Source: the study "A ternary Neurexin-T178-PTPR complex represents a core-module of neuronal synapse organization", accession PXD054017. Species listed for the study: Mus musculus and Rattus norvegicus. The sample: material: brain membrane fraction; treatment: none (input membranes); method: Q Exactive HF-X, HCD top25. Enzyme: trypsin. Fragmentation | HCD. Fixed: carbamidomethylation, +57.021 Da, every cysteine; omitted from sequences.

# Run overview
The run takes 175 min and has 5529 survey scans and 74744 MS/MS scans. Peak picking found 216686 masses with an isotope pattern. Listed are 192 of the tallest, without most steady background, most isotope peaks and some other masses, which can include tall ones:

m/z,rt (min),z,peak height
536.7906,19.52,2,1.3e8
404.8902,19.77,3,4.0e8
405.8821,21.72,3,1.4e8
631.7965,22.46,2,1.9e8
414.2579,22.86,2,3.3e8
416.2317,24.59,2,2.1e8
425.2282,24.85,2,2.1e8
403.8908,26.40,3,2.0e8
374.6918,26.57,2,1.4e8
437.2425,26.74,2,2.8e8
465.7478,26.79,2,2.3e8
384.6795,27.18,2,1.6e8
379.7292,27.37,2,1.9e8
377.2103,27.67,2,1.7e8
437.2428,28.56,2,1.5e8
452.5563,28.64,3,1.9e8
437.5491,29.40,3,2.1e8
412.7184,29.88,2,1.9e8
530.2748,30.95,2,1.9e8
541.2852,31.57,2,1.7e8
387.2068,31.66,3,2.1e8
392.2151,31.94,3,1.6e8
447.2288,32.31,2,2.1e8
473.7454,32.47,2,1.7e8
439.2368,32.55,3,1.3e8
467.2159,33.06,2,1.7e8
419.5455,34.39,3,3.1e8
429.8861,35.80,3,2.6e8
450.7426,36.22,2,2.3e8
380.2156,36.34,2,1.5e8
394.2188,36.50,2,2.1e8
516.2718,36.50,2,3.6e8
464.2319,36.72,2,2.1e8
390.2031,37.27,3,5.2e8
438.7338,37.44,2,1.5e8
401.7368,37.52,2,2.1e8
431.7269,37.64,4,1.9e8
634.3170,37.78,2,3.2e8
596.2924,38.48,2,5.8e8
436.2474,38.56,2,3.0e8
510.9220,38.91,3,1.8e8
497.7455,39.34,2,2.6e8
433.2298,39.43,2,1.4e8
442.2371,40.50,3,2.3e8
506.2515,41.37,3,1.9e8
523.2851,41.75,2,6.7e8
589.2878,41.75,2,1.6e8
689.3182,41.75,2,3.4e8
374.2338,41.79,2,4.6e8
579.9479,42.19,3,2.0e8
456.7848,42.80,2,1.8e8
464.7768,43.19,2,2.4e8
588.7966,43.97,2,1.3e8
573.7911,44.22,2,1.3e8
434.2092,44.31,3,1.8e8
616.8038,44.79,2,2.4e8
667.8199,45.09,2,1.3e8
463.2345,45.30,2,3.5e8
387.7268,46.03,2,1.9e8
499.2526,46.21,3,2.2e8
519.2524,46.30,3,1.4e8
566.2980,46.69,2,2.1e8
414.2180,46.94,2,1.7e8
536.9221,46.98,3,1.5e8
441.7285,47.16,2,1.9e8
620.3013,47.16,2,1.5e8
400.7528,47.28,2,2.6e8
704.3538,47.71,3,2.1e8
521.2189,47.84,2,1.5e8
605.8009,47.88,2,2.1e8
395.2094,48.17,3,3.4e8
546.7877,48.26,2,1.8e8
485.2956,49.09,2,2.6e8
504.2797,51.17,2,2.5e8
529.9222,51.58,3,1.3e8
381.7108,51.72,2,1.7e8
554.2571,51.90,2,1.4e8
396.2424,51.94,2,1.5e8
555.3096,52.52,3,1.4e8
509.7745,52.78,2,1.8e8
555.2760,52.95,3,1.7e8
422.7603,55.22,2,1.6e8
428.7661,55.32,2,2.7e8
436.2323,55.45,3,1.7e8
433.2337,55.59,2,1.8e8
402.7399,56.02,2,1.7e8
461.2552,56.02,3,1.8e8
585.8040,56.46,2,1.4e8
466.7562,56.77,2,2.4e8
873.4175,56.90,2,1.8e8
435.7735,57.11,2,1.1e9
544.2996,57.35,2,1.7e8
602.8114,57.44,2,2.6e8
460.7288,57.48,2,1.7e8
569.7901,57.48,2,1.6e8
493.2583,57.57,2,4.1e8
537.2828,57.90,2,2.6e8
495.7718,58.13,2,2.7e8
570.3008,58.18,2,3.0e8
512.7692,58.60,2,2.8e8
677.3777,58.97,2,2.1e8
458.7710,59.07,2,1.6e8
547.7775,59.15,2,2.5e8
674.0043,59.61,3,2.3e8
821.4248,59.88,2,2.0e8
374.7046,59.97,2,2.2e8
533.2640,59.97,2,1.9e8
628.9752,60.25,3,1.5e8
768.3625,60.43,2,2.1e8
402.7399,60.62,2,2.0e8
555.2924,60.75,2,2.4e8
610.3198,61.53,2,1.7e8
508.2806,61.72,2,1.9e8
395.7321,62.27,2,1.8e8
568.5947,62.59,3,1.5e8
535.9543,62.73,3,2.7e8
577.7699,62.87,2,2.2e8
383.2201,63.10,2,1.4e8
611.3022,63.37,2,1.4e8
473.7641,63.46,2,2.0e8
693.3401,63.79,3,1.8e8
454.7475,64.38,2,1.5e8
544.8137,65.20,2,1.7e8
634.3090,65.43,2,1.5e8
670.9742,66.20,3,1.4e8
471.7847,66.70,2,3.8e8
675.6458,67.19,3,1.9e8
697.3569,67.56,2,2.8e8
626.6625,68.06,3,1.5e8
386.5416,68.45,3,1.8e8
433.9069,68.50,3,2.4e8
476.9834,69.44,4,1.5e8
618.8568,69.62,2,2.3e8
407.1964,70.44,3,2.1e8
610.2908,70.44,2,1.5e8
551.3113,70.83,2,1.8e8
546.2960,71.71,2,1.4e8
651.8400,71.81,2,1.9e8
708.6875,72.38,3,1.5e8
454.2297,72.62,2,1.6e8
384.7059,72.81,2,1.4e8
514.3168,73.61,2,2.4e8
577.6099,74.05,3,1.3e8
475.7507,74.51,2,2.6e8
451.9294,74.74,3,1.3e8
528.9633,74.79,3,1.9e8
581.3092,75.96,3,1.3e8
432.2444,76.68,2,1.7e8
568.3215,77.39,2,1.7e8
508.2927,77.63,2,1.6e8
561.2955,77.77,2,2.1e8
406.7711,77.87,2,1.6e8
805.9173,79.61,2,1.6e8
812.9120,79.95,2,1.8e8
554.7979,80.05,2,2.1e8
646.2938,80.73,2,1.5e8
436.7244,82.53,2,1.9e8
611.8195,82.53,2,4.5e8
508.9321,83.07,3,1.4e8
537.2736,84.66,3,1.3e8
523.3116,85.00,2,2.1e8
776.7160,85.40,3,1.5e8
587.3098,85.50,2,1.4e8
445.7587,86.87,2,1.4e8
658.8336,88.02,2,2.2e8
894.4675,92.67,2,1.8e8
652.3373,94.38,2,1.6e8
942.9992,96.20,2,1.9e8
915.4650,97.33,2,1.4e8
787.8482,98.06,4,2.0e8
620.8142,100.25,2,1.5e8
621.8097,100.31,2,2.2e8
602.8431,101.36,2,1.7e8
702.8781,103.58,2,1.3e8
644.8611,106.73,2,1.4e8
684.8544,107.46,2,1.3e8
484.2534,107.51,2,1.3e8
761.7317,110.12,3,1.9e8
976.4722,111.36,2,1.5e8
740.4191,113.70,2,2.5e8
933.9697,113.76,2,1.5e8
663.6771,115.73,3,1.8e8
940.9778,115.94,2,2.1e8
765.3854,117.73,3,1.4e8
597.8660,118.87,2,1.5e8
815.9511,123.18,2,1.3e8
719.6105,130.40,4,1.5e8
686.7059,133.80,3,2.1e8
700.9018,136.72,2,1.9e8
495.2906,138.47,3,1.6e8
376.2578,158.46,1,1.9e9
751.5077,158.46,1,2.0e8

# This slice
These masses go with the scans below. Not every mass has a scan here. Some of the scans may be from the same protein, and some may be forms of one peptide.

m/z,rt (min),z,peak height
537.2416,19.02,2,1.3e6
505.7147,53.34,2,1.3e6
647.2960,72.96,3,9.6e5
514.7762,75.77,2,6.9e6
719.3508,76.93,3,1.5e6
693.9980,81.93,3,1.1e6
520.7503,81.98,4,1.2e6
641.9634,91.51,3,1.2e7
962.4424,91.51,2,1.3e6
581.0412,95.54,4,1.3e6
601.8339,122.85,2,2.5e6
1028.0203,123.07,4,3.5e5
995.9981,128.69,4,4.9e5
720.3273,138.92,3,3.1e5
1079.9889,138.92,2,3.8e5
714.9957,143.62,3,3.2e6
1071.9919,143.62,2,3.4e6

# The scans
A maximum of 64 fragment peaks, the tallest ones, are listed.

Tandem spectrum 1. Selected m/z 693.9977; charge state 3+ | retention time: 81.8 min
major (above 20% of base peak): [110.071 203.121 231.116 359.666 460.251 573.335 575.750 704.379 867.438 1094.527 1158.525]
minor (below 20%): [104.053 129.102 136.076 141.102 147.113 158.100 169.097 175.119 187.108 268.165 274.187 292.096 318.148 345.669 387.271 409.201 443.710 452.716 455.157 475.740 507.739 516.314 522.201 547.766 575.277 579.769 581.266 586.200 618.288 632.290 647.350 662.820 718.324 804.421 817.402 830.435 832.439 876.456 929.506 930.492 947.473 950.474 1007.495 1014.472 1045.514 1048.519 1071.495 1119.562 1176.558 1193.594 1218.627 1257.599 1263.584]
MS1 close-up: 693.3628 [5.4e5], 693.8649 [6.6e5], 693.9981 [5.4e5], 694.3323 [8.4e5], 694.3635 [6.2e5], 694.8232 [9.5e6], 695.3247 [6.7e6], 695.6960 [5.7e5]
Match: RSSSYHVSMDLLEDPTSR (99%)
Ion assignments:
575.750  b10++
460.251  y4+
359.666  b6++
110.071  imm. H
581.266  b5+
175.119  y1+
104.053  imm. M
452.716  b8++
409.201  b7++
1263.584  b11+
718.324  b6+
443.710  b8-H2O++
930.492  y8+
1045.514  y9+
632.290  b11++
575.277  y5+
136.076  imm. Y
1176.558  y10+
Further peaks fit a co-eluting peptide: MVSGM(ox)YMGELVR (2+), giving b2+ 231.116, y2+ 274.187, b3+ 318.148, y3+ 387.271, y4+ 516.314, b5+ 522.201, y5+ 573.335, y6+ 704.379, y7+ 867.438, y8+ 1014.472, y9+ 1071.495, y10+ 1158.525, y11+ 1257.599

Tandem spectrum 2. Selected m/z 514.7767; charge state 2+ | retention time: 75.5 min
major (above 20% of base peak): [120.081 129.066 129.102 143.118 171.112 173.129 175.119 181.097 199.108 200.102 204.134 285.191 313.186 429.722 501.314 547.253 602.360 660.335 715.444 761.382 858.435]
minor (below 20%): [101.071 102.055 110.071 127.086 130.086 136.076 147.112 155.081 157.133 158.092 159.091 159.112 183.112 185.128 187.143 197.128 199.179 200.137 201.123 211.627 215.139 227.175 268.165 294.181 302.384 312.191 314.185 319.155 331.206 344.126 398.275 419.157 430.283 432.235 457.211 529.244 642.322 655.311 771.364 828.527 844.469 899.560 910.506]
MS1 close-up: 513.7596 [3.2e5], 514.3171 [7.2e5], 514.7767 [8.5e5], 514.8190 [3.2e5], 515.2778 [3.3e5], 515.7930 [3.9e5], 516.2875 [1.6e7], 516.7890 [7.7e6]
Match: GIPTLPMN(deam)GK (98%)
Ion assignments:
547.253  y5+
429.722  y8++
143.118  a2+
129.102  y1-H2O+
660.335  y6+
761.382  y7+
171.112  b2+
204.134  y2+
858.435  y8+
294.181  internal IPT-H2O
147.112  y1+
344.126  internal PMN(deam)
268.165  b3+
130.086  y1-NH3+
312.191  internal IPT
655.311  internal PTLPMN(deam)
457.211  internal LPMN(deam)

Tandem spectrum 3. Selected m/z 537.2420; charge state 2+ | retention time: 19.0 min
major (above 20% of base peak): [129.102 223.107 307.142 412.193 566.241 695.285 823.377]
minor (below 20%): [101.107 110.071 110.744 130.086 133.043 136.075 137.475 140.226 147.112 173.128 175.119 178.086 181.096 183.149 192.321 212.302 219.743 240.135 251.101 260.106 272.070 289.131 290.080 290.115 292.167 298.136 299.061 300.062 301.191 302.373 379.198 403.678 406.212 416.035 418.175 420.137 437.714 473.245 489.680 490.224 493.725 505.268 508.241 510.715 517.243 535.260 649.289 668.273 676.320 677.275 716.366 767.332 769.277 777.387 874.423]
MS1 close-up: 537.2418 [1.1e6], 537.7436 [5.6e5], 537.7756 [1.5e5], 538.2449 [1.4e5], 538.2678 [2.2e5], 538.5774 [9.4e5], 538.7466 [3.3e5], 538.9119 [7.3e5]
Match: SYKECVCK (99%)
Ion assignments:
223.107  a2+
129.102  y1-H2O+
695.285  y5+
823.377  y6+
307.142  y2+
412.193  y6++
566.241  y4+
677.275  y5-H2O+
147.112  y1+
136.075  imm. Y
493.725  y7++
403.678  y6-NH3++
130.086  y1-NH3+
133.043  imm. C(cam)
260.106  internal CV
251.101  b2+
517.243  internal KECV
508.241  b4+
406.212  y3+
289.131  y2-H2O+
292.167  internal YK
290.115  y2-NH3+
290.080  internal EC
668.273  b5+
767.332  b6+
420.137  internal CVC
272.070  internal EC-H2O
418.175  internal KEC
379.198  b3+
101.107  imm. K
490.224  b4-H2O+

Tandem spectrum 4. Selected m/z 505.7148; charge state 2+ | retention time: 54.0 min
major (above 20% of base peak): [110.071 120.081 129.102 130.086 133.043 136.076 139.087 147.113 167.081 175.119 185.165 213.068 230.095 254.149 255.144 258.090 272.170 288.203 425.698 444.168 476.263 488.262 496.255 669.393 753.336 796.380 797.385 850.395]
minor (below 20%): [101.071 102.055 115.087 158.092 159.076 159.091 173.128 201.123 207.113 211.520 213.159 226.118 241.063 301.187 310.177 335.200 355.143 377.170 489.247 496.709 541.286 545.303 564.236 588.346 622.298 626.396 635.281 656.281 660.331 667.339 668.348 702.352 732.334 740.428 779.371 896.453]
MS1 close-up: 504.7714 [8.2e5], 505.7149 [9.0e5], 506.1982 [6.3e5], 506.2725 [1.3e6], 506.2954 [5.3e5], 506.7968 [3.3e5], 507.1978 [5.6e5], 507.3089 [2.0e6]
Match: CPPCWYK (99%)
Ion assignments:
753.336  y5+
129.102  y1-H2O+
136.076  imm. Y
133.043  a1+
147.113  y1+
425.698  y6++
130.086  y1-NH3+
230.095  a2+
258.090  b2+
444.168  internal PCW
850.395  y6+
496.255  y3+
656.281  y4+
310.177  y2+
377.170  y5++
496.709  precursor-H2O++
159.091  imm. W
355.143  b3+

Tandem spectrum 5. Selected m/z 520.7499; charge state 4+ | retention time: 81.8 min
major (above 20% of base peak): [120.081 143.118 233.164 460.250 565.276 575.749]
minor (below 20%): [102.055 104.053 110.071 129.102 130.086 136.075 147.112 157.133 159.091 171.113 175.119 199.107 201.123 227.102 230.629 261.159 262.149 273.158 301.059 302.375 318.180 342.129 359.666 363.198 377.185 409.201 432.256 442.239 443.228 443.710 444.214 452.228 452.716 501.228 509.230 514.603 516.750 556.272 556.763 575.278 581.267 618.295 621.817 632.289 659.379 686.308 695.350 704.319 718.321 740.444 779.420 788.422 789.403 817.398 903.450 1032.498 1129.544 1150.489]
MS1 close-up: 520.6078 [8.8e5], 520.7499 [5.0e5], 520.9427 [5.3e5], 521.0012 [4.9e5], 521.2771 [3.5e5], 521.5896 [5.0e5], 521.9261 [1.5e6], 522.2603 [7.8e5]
Same neutral mass as scan 1, at another charge and at about the same time. The peaks in common include that scan's b6++, b7++, b8++, b10++, b11++, y1+, y4+ and y5+.
Match: RSSSYHVSMDLLEDPTSR (99%)
Ion assignments:
575.749  b10++
460.250  y4+
632.289  b11++
359.666  b6++
452.716  b8++
704.319  y6+
110.071  imm. H
409.201  b7++
136.075  imm. Y
175.119  y1+
230.629  y4++
102.055  imm. E
575.278  y5+
363.198  y3+
718.321  b6+
199.107  internal PT
581.267  b5+
817.398  b7+
342.129  internal EDP
442.239  y4-H2O+
509.230  b9-H2O++
444.214  b8-H2O++ 13C
686.308  y6-H2O+
443.710  b8-H2O++
789.403  a7+
1150.489  b10+
443.228  y4-NH3+
262.149  y2+
104.053  imm. M
Further peaks fit a co-eluting peptide: GLFLPEDENLREK (3+), giving y1+ 147.112, b2+ 171.113, b3+ 318.180, y3+ 432.256, y5+ 659.379, y6+ 788.422, y7+ 903.450, y8+ 1032.498, y9+ 1129.544

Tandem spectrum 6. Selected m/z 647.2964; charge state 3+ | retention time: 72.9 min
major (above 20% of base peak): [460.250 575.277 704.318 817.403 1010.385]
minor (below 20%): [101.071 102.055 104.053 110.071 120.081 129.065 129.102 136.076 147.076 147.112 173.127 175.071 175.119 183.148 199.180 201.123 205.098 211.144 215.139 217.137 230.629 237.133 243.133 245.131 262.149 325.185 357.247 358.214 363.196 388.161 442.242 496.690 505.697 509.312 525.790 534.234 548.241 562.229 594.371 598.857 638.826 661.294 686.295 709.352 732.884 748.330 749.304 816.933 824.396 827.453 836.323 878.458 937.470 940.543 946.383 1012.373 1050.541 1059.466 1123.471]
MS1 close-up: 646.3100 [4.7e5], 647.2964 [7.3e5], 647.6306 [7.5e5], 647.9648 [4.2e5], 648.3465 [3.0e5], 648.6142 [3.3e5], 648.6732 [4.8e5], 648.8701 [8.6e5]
Against scan 5, the neutral mass is about 140.10 Da lighter. Shared peaks include scan 5's y1+, y2+, y3+, y4+, y4++, y5+ and y6+. Moved by the same mass, divided by the ion's charge: that scan's b10+ to 1010.385 (b9+ here), b10++ to 505.697 (b9++ here).
Match: SSSYHVSM(ox)DLLEDPTSR (99%)
Ion assignments:
460.250  y4+
704.318  y6+
1010.385  b9+
817.403  y7+
575.277  y5+
1123.471  b10+
505.697  b9++
175.119  y1+
110.071  imm. H
661.294  b6+
230.629  y4++
175.071  b2+
562.229  b5+
442.242  y4-H2O+
147.076  a2+
136.076  imm. Y
102.055  imm. E
243.133  internal LE
215.139  internal LE-CO
946.383  b9-CH4SO+
104.053  imm. M
262.149  y2+
496.690  b9-H2O++
363.196  y3+
237.133  internal HV
534.234  a5+
748.330  b7+
1059.466  b10-CH4SO+
388.161  internal SYH
Further peaks fit a co-eluting peptide: MLLIDYKENR (2+), giving b2+ 245.131, b3+ 358.214, y5+ 709.352, y6+ 824.396, y7+ 937.470

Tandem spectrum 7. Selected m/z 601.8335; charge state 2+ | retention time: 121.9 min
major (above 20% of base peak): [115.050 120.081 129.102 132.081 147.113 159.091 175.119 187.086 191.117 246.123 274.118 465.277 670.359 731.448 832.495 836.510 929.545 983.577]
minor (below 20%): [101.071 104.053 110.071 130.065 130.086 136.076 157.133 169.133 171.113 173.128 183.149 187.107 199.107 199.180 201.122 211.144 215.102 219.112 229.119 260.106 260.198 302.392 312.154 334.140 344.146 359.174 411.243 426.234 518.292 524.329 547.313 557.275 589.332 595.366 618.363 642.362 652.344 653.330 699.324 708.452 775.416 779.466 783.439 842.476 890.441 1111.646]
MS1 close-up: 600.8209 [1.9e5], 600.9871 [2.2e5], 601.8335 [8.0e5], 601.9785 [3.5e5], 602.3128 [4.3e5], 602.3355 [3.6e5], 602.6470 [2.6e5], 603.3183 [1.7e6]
Match: SWPTLNMLIK (99%)
Ion assignments:
246.123  a2+
929.545  y8+
465.277  y8++
274.118  b2+
832.495  y7+
129.102  y1-H2O+
731.448  y6+
147.113  y1+
159.091  imm. W
670.359  internal PTLNML
557.275  internal PTLNM
359.174  internal LNM
618.363  y5+
130.086  y1-NH3+
426.234  internal PTLN
104.053  imm. M
260.198  y2+

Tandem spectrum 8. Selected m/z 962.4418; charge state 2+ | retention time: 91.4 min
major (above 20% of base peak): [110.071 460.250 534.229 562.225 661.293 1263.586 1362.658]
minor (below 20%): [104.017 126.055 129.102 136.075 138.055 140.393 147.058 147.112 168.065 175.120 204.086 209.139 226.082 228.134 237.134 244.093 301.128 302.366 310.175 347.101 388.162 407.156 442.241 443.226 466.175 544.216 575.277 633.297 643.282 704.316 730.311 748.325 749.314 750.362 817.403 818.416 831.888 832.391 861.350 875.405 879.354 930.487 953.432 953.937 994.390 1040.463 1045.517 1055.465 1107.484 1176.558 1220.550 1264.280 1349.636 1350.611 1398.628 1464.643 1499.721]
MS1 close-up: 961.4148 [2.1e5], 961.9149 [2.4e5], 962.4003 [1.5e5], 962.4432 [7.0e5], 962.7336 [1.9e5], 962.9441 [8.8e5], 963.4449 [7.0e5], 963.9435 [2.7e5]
Against scan 6, this peptide measures about 16.00 Da lighter. Recurring here: scan 6's b5+, b6+, b7+, y1+, y4+, y5+, y6+ and y7+. Moved by the same mass: scan 6's b9+ to 994.390, b10+ to 1107.484.
Match: SSSYHVSMDLLEDPTSR (99%)
Ion assignments:
460.250  y4+
1263.586  y11+
562.225  b5+
661.293  b6+
1362.658  y12+
534.229  a5+
110.071  imm. H
930.487  y8+
633.297  a6+
1176.558  y10+
750.362  y13++
1045.517  y9+
575.277  y5+
175.120  y1+
994.390  b9+
817.403  y7+
1464.643  b13+
237.134  internal HV
748.325  b7+
244.093  b3-H2O+
704.316  y6+
209.139  internal HV-CO
1499.721  y13+
136.075  imm. Y
953.937  precursor-NH3++
544.216  b5-H2O+
1107.484  b10+
643.282  b6-H2O+
953.432  precursor-H2O++
443.226  y4-NH3+
301.128  internal YH
1220.550  b11+
730.311  b7-H2O+
442.241  y4-H2O+
388.162  internal SYH
407.156  b4-H2O+
818.416  y7+ 13C
879.354  b8+
861.350  b8-H2O+

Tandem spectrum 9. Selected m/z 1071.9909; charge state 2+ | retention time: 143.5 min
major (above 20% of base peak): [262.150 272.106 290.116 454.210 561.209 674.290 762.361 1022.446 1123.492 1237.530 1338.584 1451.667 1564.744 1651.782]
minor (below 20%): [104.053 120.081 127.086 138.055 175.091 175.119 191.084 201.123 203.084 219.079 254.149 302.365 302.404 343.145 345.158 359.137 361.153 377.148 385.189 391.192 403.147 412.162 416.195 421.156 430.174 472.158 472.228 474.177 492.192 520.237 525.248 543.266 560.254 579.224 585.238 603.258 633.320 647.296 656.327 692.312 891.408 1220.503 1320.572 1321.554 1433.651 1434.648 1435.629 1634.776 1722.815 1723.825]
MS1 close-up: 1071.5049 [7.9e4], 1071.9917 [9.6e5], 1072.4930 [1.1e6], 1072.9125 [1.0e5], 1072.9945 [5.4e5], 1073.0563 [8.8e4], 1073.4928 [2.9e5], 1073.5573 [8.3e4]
Match: AMSMASILTNTMEELEESR (99%)
Ion assignments:
1451.667  y12+
1338.584  y11+
290.116  b3+
1237.530  y10+
272.106  b3-H2O+
1651.782  y14+
1123.492  y9+
262.150  y2+
1564.744  y13+
1022.446  y8+
674.290  b7-H2O+
762.361  y6+
561.209  b6-H2O+
891.408  y7+
391.192  y3+
520.237  y4+
175.119  y1+
1434.648  y12-NH3+
219.079  internal MS
633.320  y5+
203.084  b2+
175.091  a2+
421.156  b4+
1723.825  y15+ 13C
579.224  b6+
1321.554  y11-NH3+
1220.503  y10-NH3+
492.192  b5+
1433.651  y12-H2O+
403.147  b4-H2O+
104.053  imm. M
1722.815  y15+
1320.572  y11-H2O+
191.084  internal MS-CO
1435.629  y12-NH3+ 13C
474.177  b5-H2O+
377.148  internal SMAS
201.123  internal SI
692.312  b7+

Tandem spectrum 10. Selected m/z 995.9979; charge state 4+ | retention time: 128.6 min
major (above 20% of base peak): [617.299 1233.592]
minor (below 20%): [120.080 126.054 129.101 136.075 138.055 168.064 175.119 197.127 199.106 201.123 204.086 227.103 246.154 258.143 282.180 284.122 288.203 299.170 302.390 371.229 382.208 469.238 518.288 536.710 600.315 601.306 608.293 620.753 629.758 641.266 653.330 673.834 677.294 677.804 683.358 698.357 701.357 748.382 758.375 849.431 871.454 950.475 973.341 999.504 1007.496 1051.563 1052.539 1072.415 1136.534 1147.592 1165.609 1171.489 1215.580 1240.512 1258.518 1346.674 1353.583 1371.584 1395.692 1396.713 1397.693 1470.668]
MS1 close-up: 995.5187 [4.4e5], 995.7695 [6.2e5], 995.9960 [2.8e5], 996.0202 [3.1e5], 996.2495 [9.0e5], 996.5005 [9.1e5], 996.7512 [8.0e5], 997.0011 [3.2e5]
Match: MHSAVDCN(deam)GVVSLVGGPSALTSPVGQLLPEGTTTETEIR (85%)
Ion assignments:
1233.592  y11+
617.299  y11++
1007.496  y9+
1072.415  b10+
1346.674  y12+
175.119  y1+
1171.489  b11+
382.208  internal PVGQ
849.431  y7+
620.753  b12-H2O++
1215.580  y11-H2O+
258.143  internal SAV
284.122  internal PEG
1470.668  b14+
1396.713  y28-H2O++
288.203  y2+
227.103  internal PE
748.382  y6+
1240.512  b12-H2O+
536.710  b10++
126.054  b2-H2O++
608.293  y11-H2O++
1371.584  b13+
199.106  internal PE-CO
1258.518  b12+
1136.534  y10+
950.475  y8+
629.758  b12++
518.288  y4+
1353.583  b13-H2O+
973.341  b9+
673.834  y12++
677.294  b13-H2O++
299.170  internal GQL
641.266  b6+
677.804  b13-H2O++ 13C
197.127  internal PV
201.123  internal SL

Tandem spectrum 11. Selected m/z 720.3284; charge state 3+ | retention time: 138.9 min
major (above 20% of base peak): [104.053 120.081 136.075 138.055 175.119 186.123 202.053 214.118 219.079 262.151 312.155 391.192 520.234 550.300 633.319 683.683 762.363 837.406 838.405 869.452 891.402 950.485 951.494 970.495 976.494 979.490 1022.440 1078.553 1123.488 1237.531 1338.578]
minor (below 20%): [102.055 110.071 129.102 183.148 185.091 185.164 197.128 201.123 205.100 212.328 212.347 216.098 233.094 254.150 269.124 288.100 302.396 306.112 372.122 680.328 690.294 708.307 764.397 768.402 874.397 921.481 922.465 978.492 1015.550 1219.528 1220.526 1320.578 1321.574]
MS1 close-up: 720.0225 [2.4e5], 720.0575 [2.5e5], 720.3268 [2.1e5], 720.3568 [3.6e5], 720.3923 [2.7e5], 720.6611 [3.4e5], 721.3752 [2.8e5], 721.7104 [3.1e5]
Compared with scan 9, the neutral mass is about 16.00 Da heavier. The peaks in common include that scan's y4+, y5+, y6+, y7+, y8+, y9+, y10+ and y11+. Shifted by that mass: scan 9's b2+ to 219.079, b3+ to 306.112, b7+ to 708.307.
Match: AM(ox)SMASILTNTMEELEESR (99%)
Ion assignments:
891.402  y7+
633.319  y5+
175.119  y1+
762.363  y6+
1022.440  y8+
219.079  b2+
520.234  y4+
104.053  imm. M
262.151  y2+
1123.488  y9+
391.192  y3+
1237.531  y10+
1338.578  y11+
216.098  internal TN
690.294  b7-H2O+
306.112  b3+
288.100  b3-H2O+
201.123  internal SI
1220.526  y10-H2O+ 13C
205.100  internal TM-CO
1321.574  y11-H2O+ 13C
102.055  imm. E
233.094  internal TM
708.307  b7+
1219.528  y10-H2O+
1320.578  y11-H2O+

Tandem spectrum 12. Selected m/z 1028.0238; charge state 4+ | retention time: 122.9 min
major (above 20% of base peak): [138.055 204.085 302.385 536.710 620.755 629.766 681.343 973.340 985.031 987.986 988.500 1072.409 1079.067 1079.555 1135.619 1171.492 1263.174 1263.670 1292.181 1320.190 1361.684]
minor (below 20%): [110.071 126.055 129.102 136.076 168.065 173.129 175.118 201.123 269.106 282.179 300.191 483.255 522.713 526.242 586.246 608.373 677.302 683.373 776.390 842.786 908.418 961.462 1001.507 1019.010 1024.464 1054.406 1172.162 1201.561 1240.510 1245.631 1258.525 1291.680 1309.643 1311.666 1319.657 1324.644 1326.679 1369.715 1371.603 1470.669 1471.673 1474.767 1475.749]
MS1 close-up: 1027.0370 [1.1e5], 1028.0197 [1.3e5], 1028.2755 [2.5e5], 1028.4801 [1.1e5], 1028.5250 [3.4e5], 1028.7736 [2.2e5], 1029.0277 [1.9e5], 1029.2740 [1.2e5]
Compared with scan 10, this peptide measures about 128.10 Da heavier. Recurring here: scan 10's b9+, b10+, b10++, b11+, b12+, b12++, b13+ and b14+. Moved by the same mass, divided by the ion's charge: that scan's y11+ to 1361.684 (y12+ here), y11++ to 681.343 (y12++ here), y12+ to 1474.767 (y13+ here).
Match: MHSAVDCN(deam)GVVSLVGGPSALTSPVGQLLPEGTTTETEIRK (85%)
Ion assignments:
1361.684  y12+
1320.190  y26++
1263.670  y24++ 13C
1072.409  b10+
985.031  y18++
681.343  y12++
1263.174  y24++
1079.555  y20++ 13C
1079.067  y20++
973.340  b9+
620.755  b12-H2O++
1292.181  y25++ 13C
1171.492  b11+
629.766  b12++
536.710  b10++
1369.715  y27++
1474.767  y13+
1240.510  b12-H2O+
126.055  b2-H2O++
1309.643  b27-NH3++
269.106  b2+
1471.673  b14+ 13C
1258.525  b12+
1371.603  b13+
1470.669  b14+
1475.749  y13+ 13C
1291.680  y25++
1311.666  y26-NH3++
129.102  y1-H2O+
201.123  internal SL
526.242  b5+
110.071  imm. H
173.129  internal SL-CO
677.302  b13-H2O++
1326.679  y39+++
608.373  internal PVGQLL
1054.406  b10-H2O+
586.246  b11++
300.191  internal VSL
282.179  internal VSL-H2O

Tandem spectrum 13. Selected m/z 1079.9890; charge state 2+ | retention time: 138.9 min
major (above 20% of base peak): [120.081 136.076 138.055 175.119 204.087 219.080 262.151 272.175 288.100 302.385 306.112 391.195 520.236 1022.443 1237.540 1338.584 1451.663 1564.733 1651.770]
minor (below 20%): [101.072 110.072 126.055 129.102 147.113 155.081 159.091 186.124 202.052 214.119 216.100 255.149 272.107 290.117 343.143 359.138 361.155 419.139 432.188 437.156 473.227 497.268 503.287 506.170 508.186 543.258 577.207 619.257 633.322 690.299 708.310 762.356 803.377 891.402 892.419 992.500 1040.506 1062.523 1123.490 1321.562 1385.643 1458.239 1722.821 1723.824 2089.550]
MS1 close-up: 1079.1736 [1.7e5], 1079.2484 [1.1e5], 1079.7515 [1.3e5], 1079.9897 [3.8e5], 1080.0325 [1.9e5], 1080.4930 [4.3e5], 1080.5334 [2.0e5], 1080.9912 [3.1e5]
Same neutral mass as scan 11, in a different charge state and at about the same time. Recurring here: scan 11's y4+, y5+, y6+, y7+, y8+, y9+, y10+ and y11+.
Match: AM(ox)SMASILTNTMEELEESR (98%)
Ion assignments:
1451.663  y12+
1338.584  y11+
1237.540  y10+
219.080  b2+
306.112  b3+
288.100  b3-H2O+
262.151  y2+
175.119  y1+
1564.733  y13+
1651.770  y14+
1022.443  y8+
520.236  y4+
391.195  y3+
1723.824  y15+ 13C
1123.490  y9+
437.156  b4+
633.322  y5+
762.356  y6+
290.117  internal SMA
1722.821  y15+
1321.562  y11-NH3+
419.139  b4-H2O+
508.186  b5+
690.299  b7-H2O+
272.107  internal SMA-H2O
577.207  b6-H2O+
216.100  internal TN
708.310  b7+
803.377  b8-H2O+
155.081  b2-CH4SO+
891.402  y7+

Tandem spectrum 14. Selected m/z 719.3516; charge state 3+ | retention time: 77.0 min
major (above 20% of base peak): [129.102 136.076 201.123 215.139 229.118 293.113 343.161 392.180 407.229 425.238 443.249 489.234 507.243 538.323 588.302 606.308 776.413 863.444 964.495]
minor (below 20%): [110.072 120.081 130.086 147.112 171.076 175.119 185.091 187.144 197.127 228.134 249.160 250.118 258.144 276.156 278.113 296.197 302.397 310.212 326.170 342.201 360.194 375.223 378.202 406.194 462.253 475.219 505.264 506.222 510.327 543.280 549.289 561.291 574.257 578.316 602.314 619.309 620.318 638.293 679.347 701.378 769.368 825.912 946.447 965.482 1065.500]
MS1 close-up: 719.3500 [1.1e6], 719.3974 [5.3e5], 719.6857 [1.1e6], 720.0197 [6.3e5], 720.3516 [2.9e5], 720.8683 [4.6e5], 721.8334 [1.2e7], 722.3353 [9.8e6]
Match: DLNYLKDGN(deam)GTTSGIGSSVEK (85%)
Ion assignments:
201.123  a2+
606.308  y6+
776.413  y8+
229.118  b2+
863.444  y9+
588.302  y6-H2O+
129.102  y1-H2O+
343.161  b3+
136.076  imm. Y
964.495  y10+
506.222  b4+
147.112  y1+
276.156  y2+
258.144  y2-H2O+
549.289  y5+
769.368  y16++
250.118  internal NY-CO
701.378  y7-H2O+
130.086  y1-NH3+
462.253  y4+
228.134  internal LN
375.223  y3+
278.113  internal NY
638.293  b12-H2O++
619.309  b5+
825.912  y17++

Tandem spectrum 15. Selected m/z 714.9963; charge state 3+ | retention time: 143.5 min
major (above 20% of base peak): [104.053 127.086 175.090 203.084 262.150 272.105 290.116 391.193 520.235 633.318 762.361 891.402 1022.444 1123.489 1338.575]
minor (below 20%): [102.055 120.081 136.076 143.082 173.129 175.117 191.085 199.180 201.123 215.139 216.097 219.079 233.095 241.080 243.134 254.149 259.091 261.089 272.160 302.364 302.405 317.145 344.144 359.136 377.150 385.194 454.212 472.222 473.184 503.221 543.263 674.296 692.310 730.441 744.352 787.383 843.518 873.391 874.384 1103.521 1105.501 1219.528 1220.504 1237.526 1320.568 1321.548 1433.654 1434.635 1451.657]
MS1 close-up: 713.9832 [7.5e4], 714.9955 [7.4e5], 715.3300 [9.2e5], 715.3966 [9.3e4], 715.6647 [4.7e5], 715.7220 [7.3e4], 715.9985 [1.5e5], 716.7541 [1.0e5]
Same neutral mass as scan 9, in a different charge state and at about the same time. Recurring here: scan 9's y5+, y6+, y7+, y8+, y9+, y10+, y11+ and y12+.
Match: AMSMASILTNTMEELEESR (99%)
Ion assignments:
891.402  y7+
175.090  a2+
520.235  y4+
762.361  y6+
633.318  y5+
262.150  y2+
1022.444  y8+
203.084  b2+
290.116  b3+
104.053  imm. M
391.193  y3+
1123.489  y9+
1338.575  y11+
272.105  b3-H2O+
175.117  y1+
1237.526  y10+
219.079  internal MS
216.097  internal TN
873.391  y7-H2O+
254.149  internal ASI-H2O
674.296  b7-H2O+
1321.548  y11-NH3+
1320.568  y11-H2O+
102.055  imm. E
259.091  internal EE
1220.504  y10-NH3+
1451.657  y12+
173.129  internal SI-CO
191.085  internal MS-CO
744.352  y6-H2O+
201.123  internal SI
215.139  internal LT
317.145  internal TNT
377.150  internal SMAS
787.383  b8-H2O+
1433.654  y12-H2O+
1219.528  y10-H2O+
272.160  internal ASI
243.134  internal EL
1434.635  y12-NH3+
692.310  b7+
233.095  internal TM
503.221  internal MEEL
874.384  y7-NH3+
241.080  internal EE-H2O
261.089  internal ME
1103.521  b11-H2O+

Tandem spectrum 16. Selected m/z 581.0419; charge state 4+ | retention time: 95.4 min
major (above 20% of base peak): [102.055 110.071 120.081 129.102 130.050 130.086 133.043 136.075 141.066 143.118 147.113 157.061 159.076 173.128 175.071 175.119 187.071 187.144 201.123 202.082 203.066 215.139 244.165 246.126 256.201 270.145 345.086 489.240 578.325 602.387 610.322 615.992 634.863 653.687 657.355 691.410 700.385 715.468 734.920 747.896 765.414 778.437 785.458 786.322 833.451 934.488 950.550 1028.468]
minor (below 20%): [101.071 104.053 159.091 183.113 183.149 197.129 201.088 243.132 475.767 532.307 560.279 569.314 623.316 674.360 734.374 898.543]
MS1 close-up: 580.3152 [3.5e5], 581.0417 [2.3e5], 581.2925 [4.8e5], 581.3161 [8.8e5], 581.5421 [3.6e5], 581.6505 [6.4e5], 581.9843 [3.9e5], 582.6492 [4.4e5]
Match: DSCISNHTTIEIGKDLNYLK (90%)
Ion assignments:
129.102  y1-H2O+
175.071  a2+
147.113  y1+
136.075  imm. Y
102.055  imm. E
133.043  imm. C(cam)
130.086  y1-NH3+
615.992  y16+++
110.071  imm. H
345.086  b3-H2O+
765.414  y6+
203.066  b2+
653.687  y17+++
475.767  y8++
532.307  y9++

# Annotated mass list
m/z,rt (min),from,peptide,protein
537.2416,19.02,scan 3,SYKECVCK,Scn2a (or a close relative)
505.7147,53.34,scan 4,CPPCWYK,Scn2a (or a close relative)
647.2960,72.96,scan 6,SSSYHVSM(ox)DLLEDPTSR,Scn2a
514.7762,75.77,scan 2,GIPTLPMN(deam)GK,Scn2a
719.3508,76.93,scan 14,DLNYLKDGN(deam)GTTSGIGSSVEK,Scn2a
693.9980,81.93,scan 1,RSSSYHVSMDLLEDPTSR,Scn2a
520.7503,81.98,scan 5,RSSSYHVSMDLLEDPTSR,Scn2a
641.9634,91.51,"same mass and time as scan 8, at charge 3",SSSYHVSMDLLEDPTSR,Scn2a
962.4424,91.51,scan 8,SSSYHVSMDLLEDPTSR,Scn2a
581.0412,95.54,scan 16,DSCISNHTTIEIGKDLNYLK,Scn2a
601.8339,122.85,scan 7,SWPTLNMLIK,Scn2a (or a close relative)
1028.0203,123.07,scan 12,MHSAVDCN(deam)GVVSLVGGPSALTSPVGQLLPEGTTTETEIRK,Scn2a
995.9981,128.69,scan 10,MHSAVDCN(deam)GVVSLVGGPSALTSPVGQLLPEGTTTETEIR,Scn2a
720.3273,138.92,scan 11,AM(ox)SMASILTNTMEELEESR,Scn2a
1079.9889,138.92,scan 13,AM(ox)SMASILTNTMEELEESR,Scn2a
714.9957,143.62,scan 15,AMSMASILTNTMEELEESR,Scn2a
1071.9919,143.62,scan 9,AMSMASILTNTMEELEESR,Scn2a

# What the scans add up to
- Scans 1, 2, 3, 4, 5, 6, 7, 8, 9, 10, 11, 12, 13, 14, 15 and 16: 11 peptides of Sodium channel protein type 2 subunit alpha (Scn2a, B1AWN6). These scans cover residues 634-683, 685-702, 705-723, 726-732, 864-873, 907-914 and 1051-1085 of its 2006 residues. 3 of the peptides could also come from a close relative.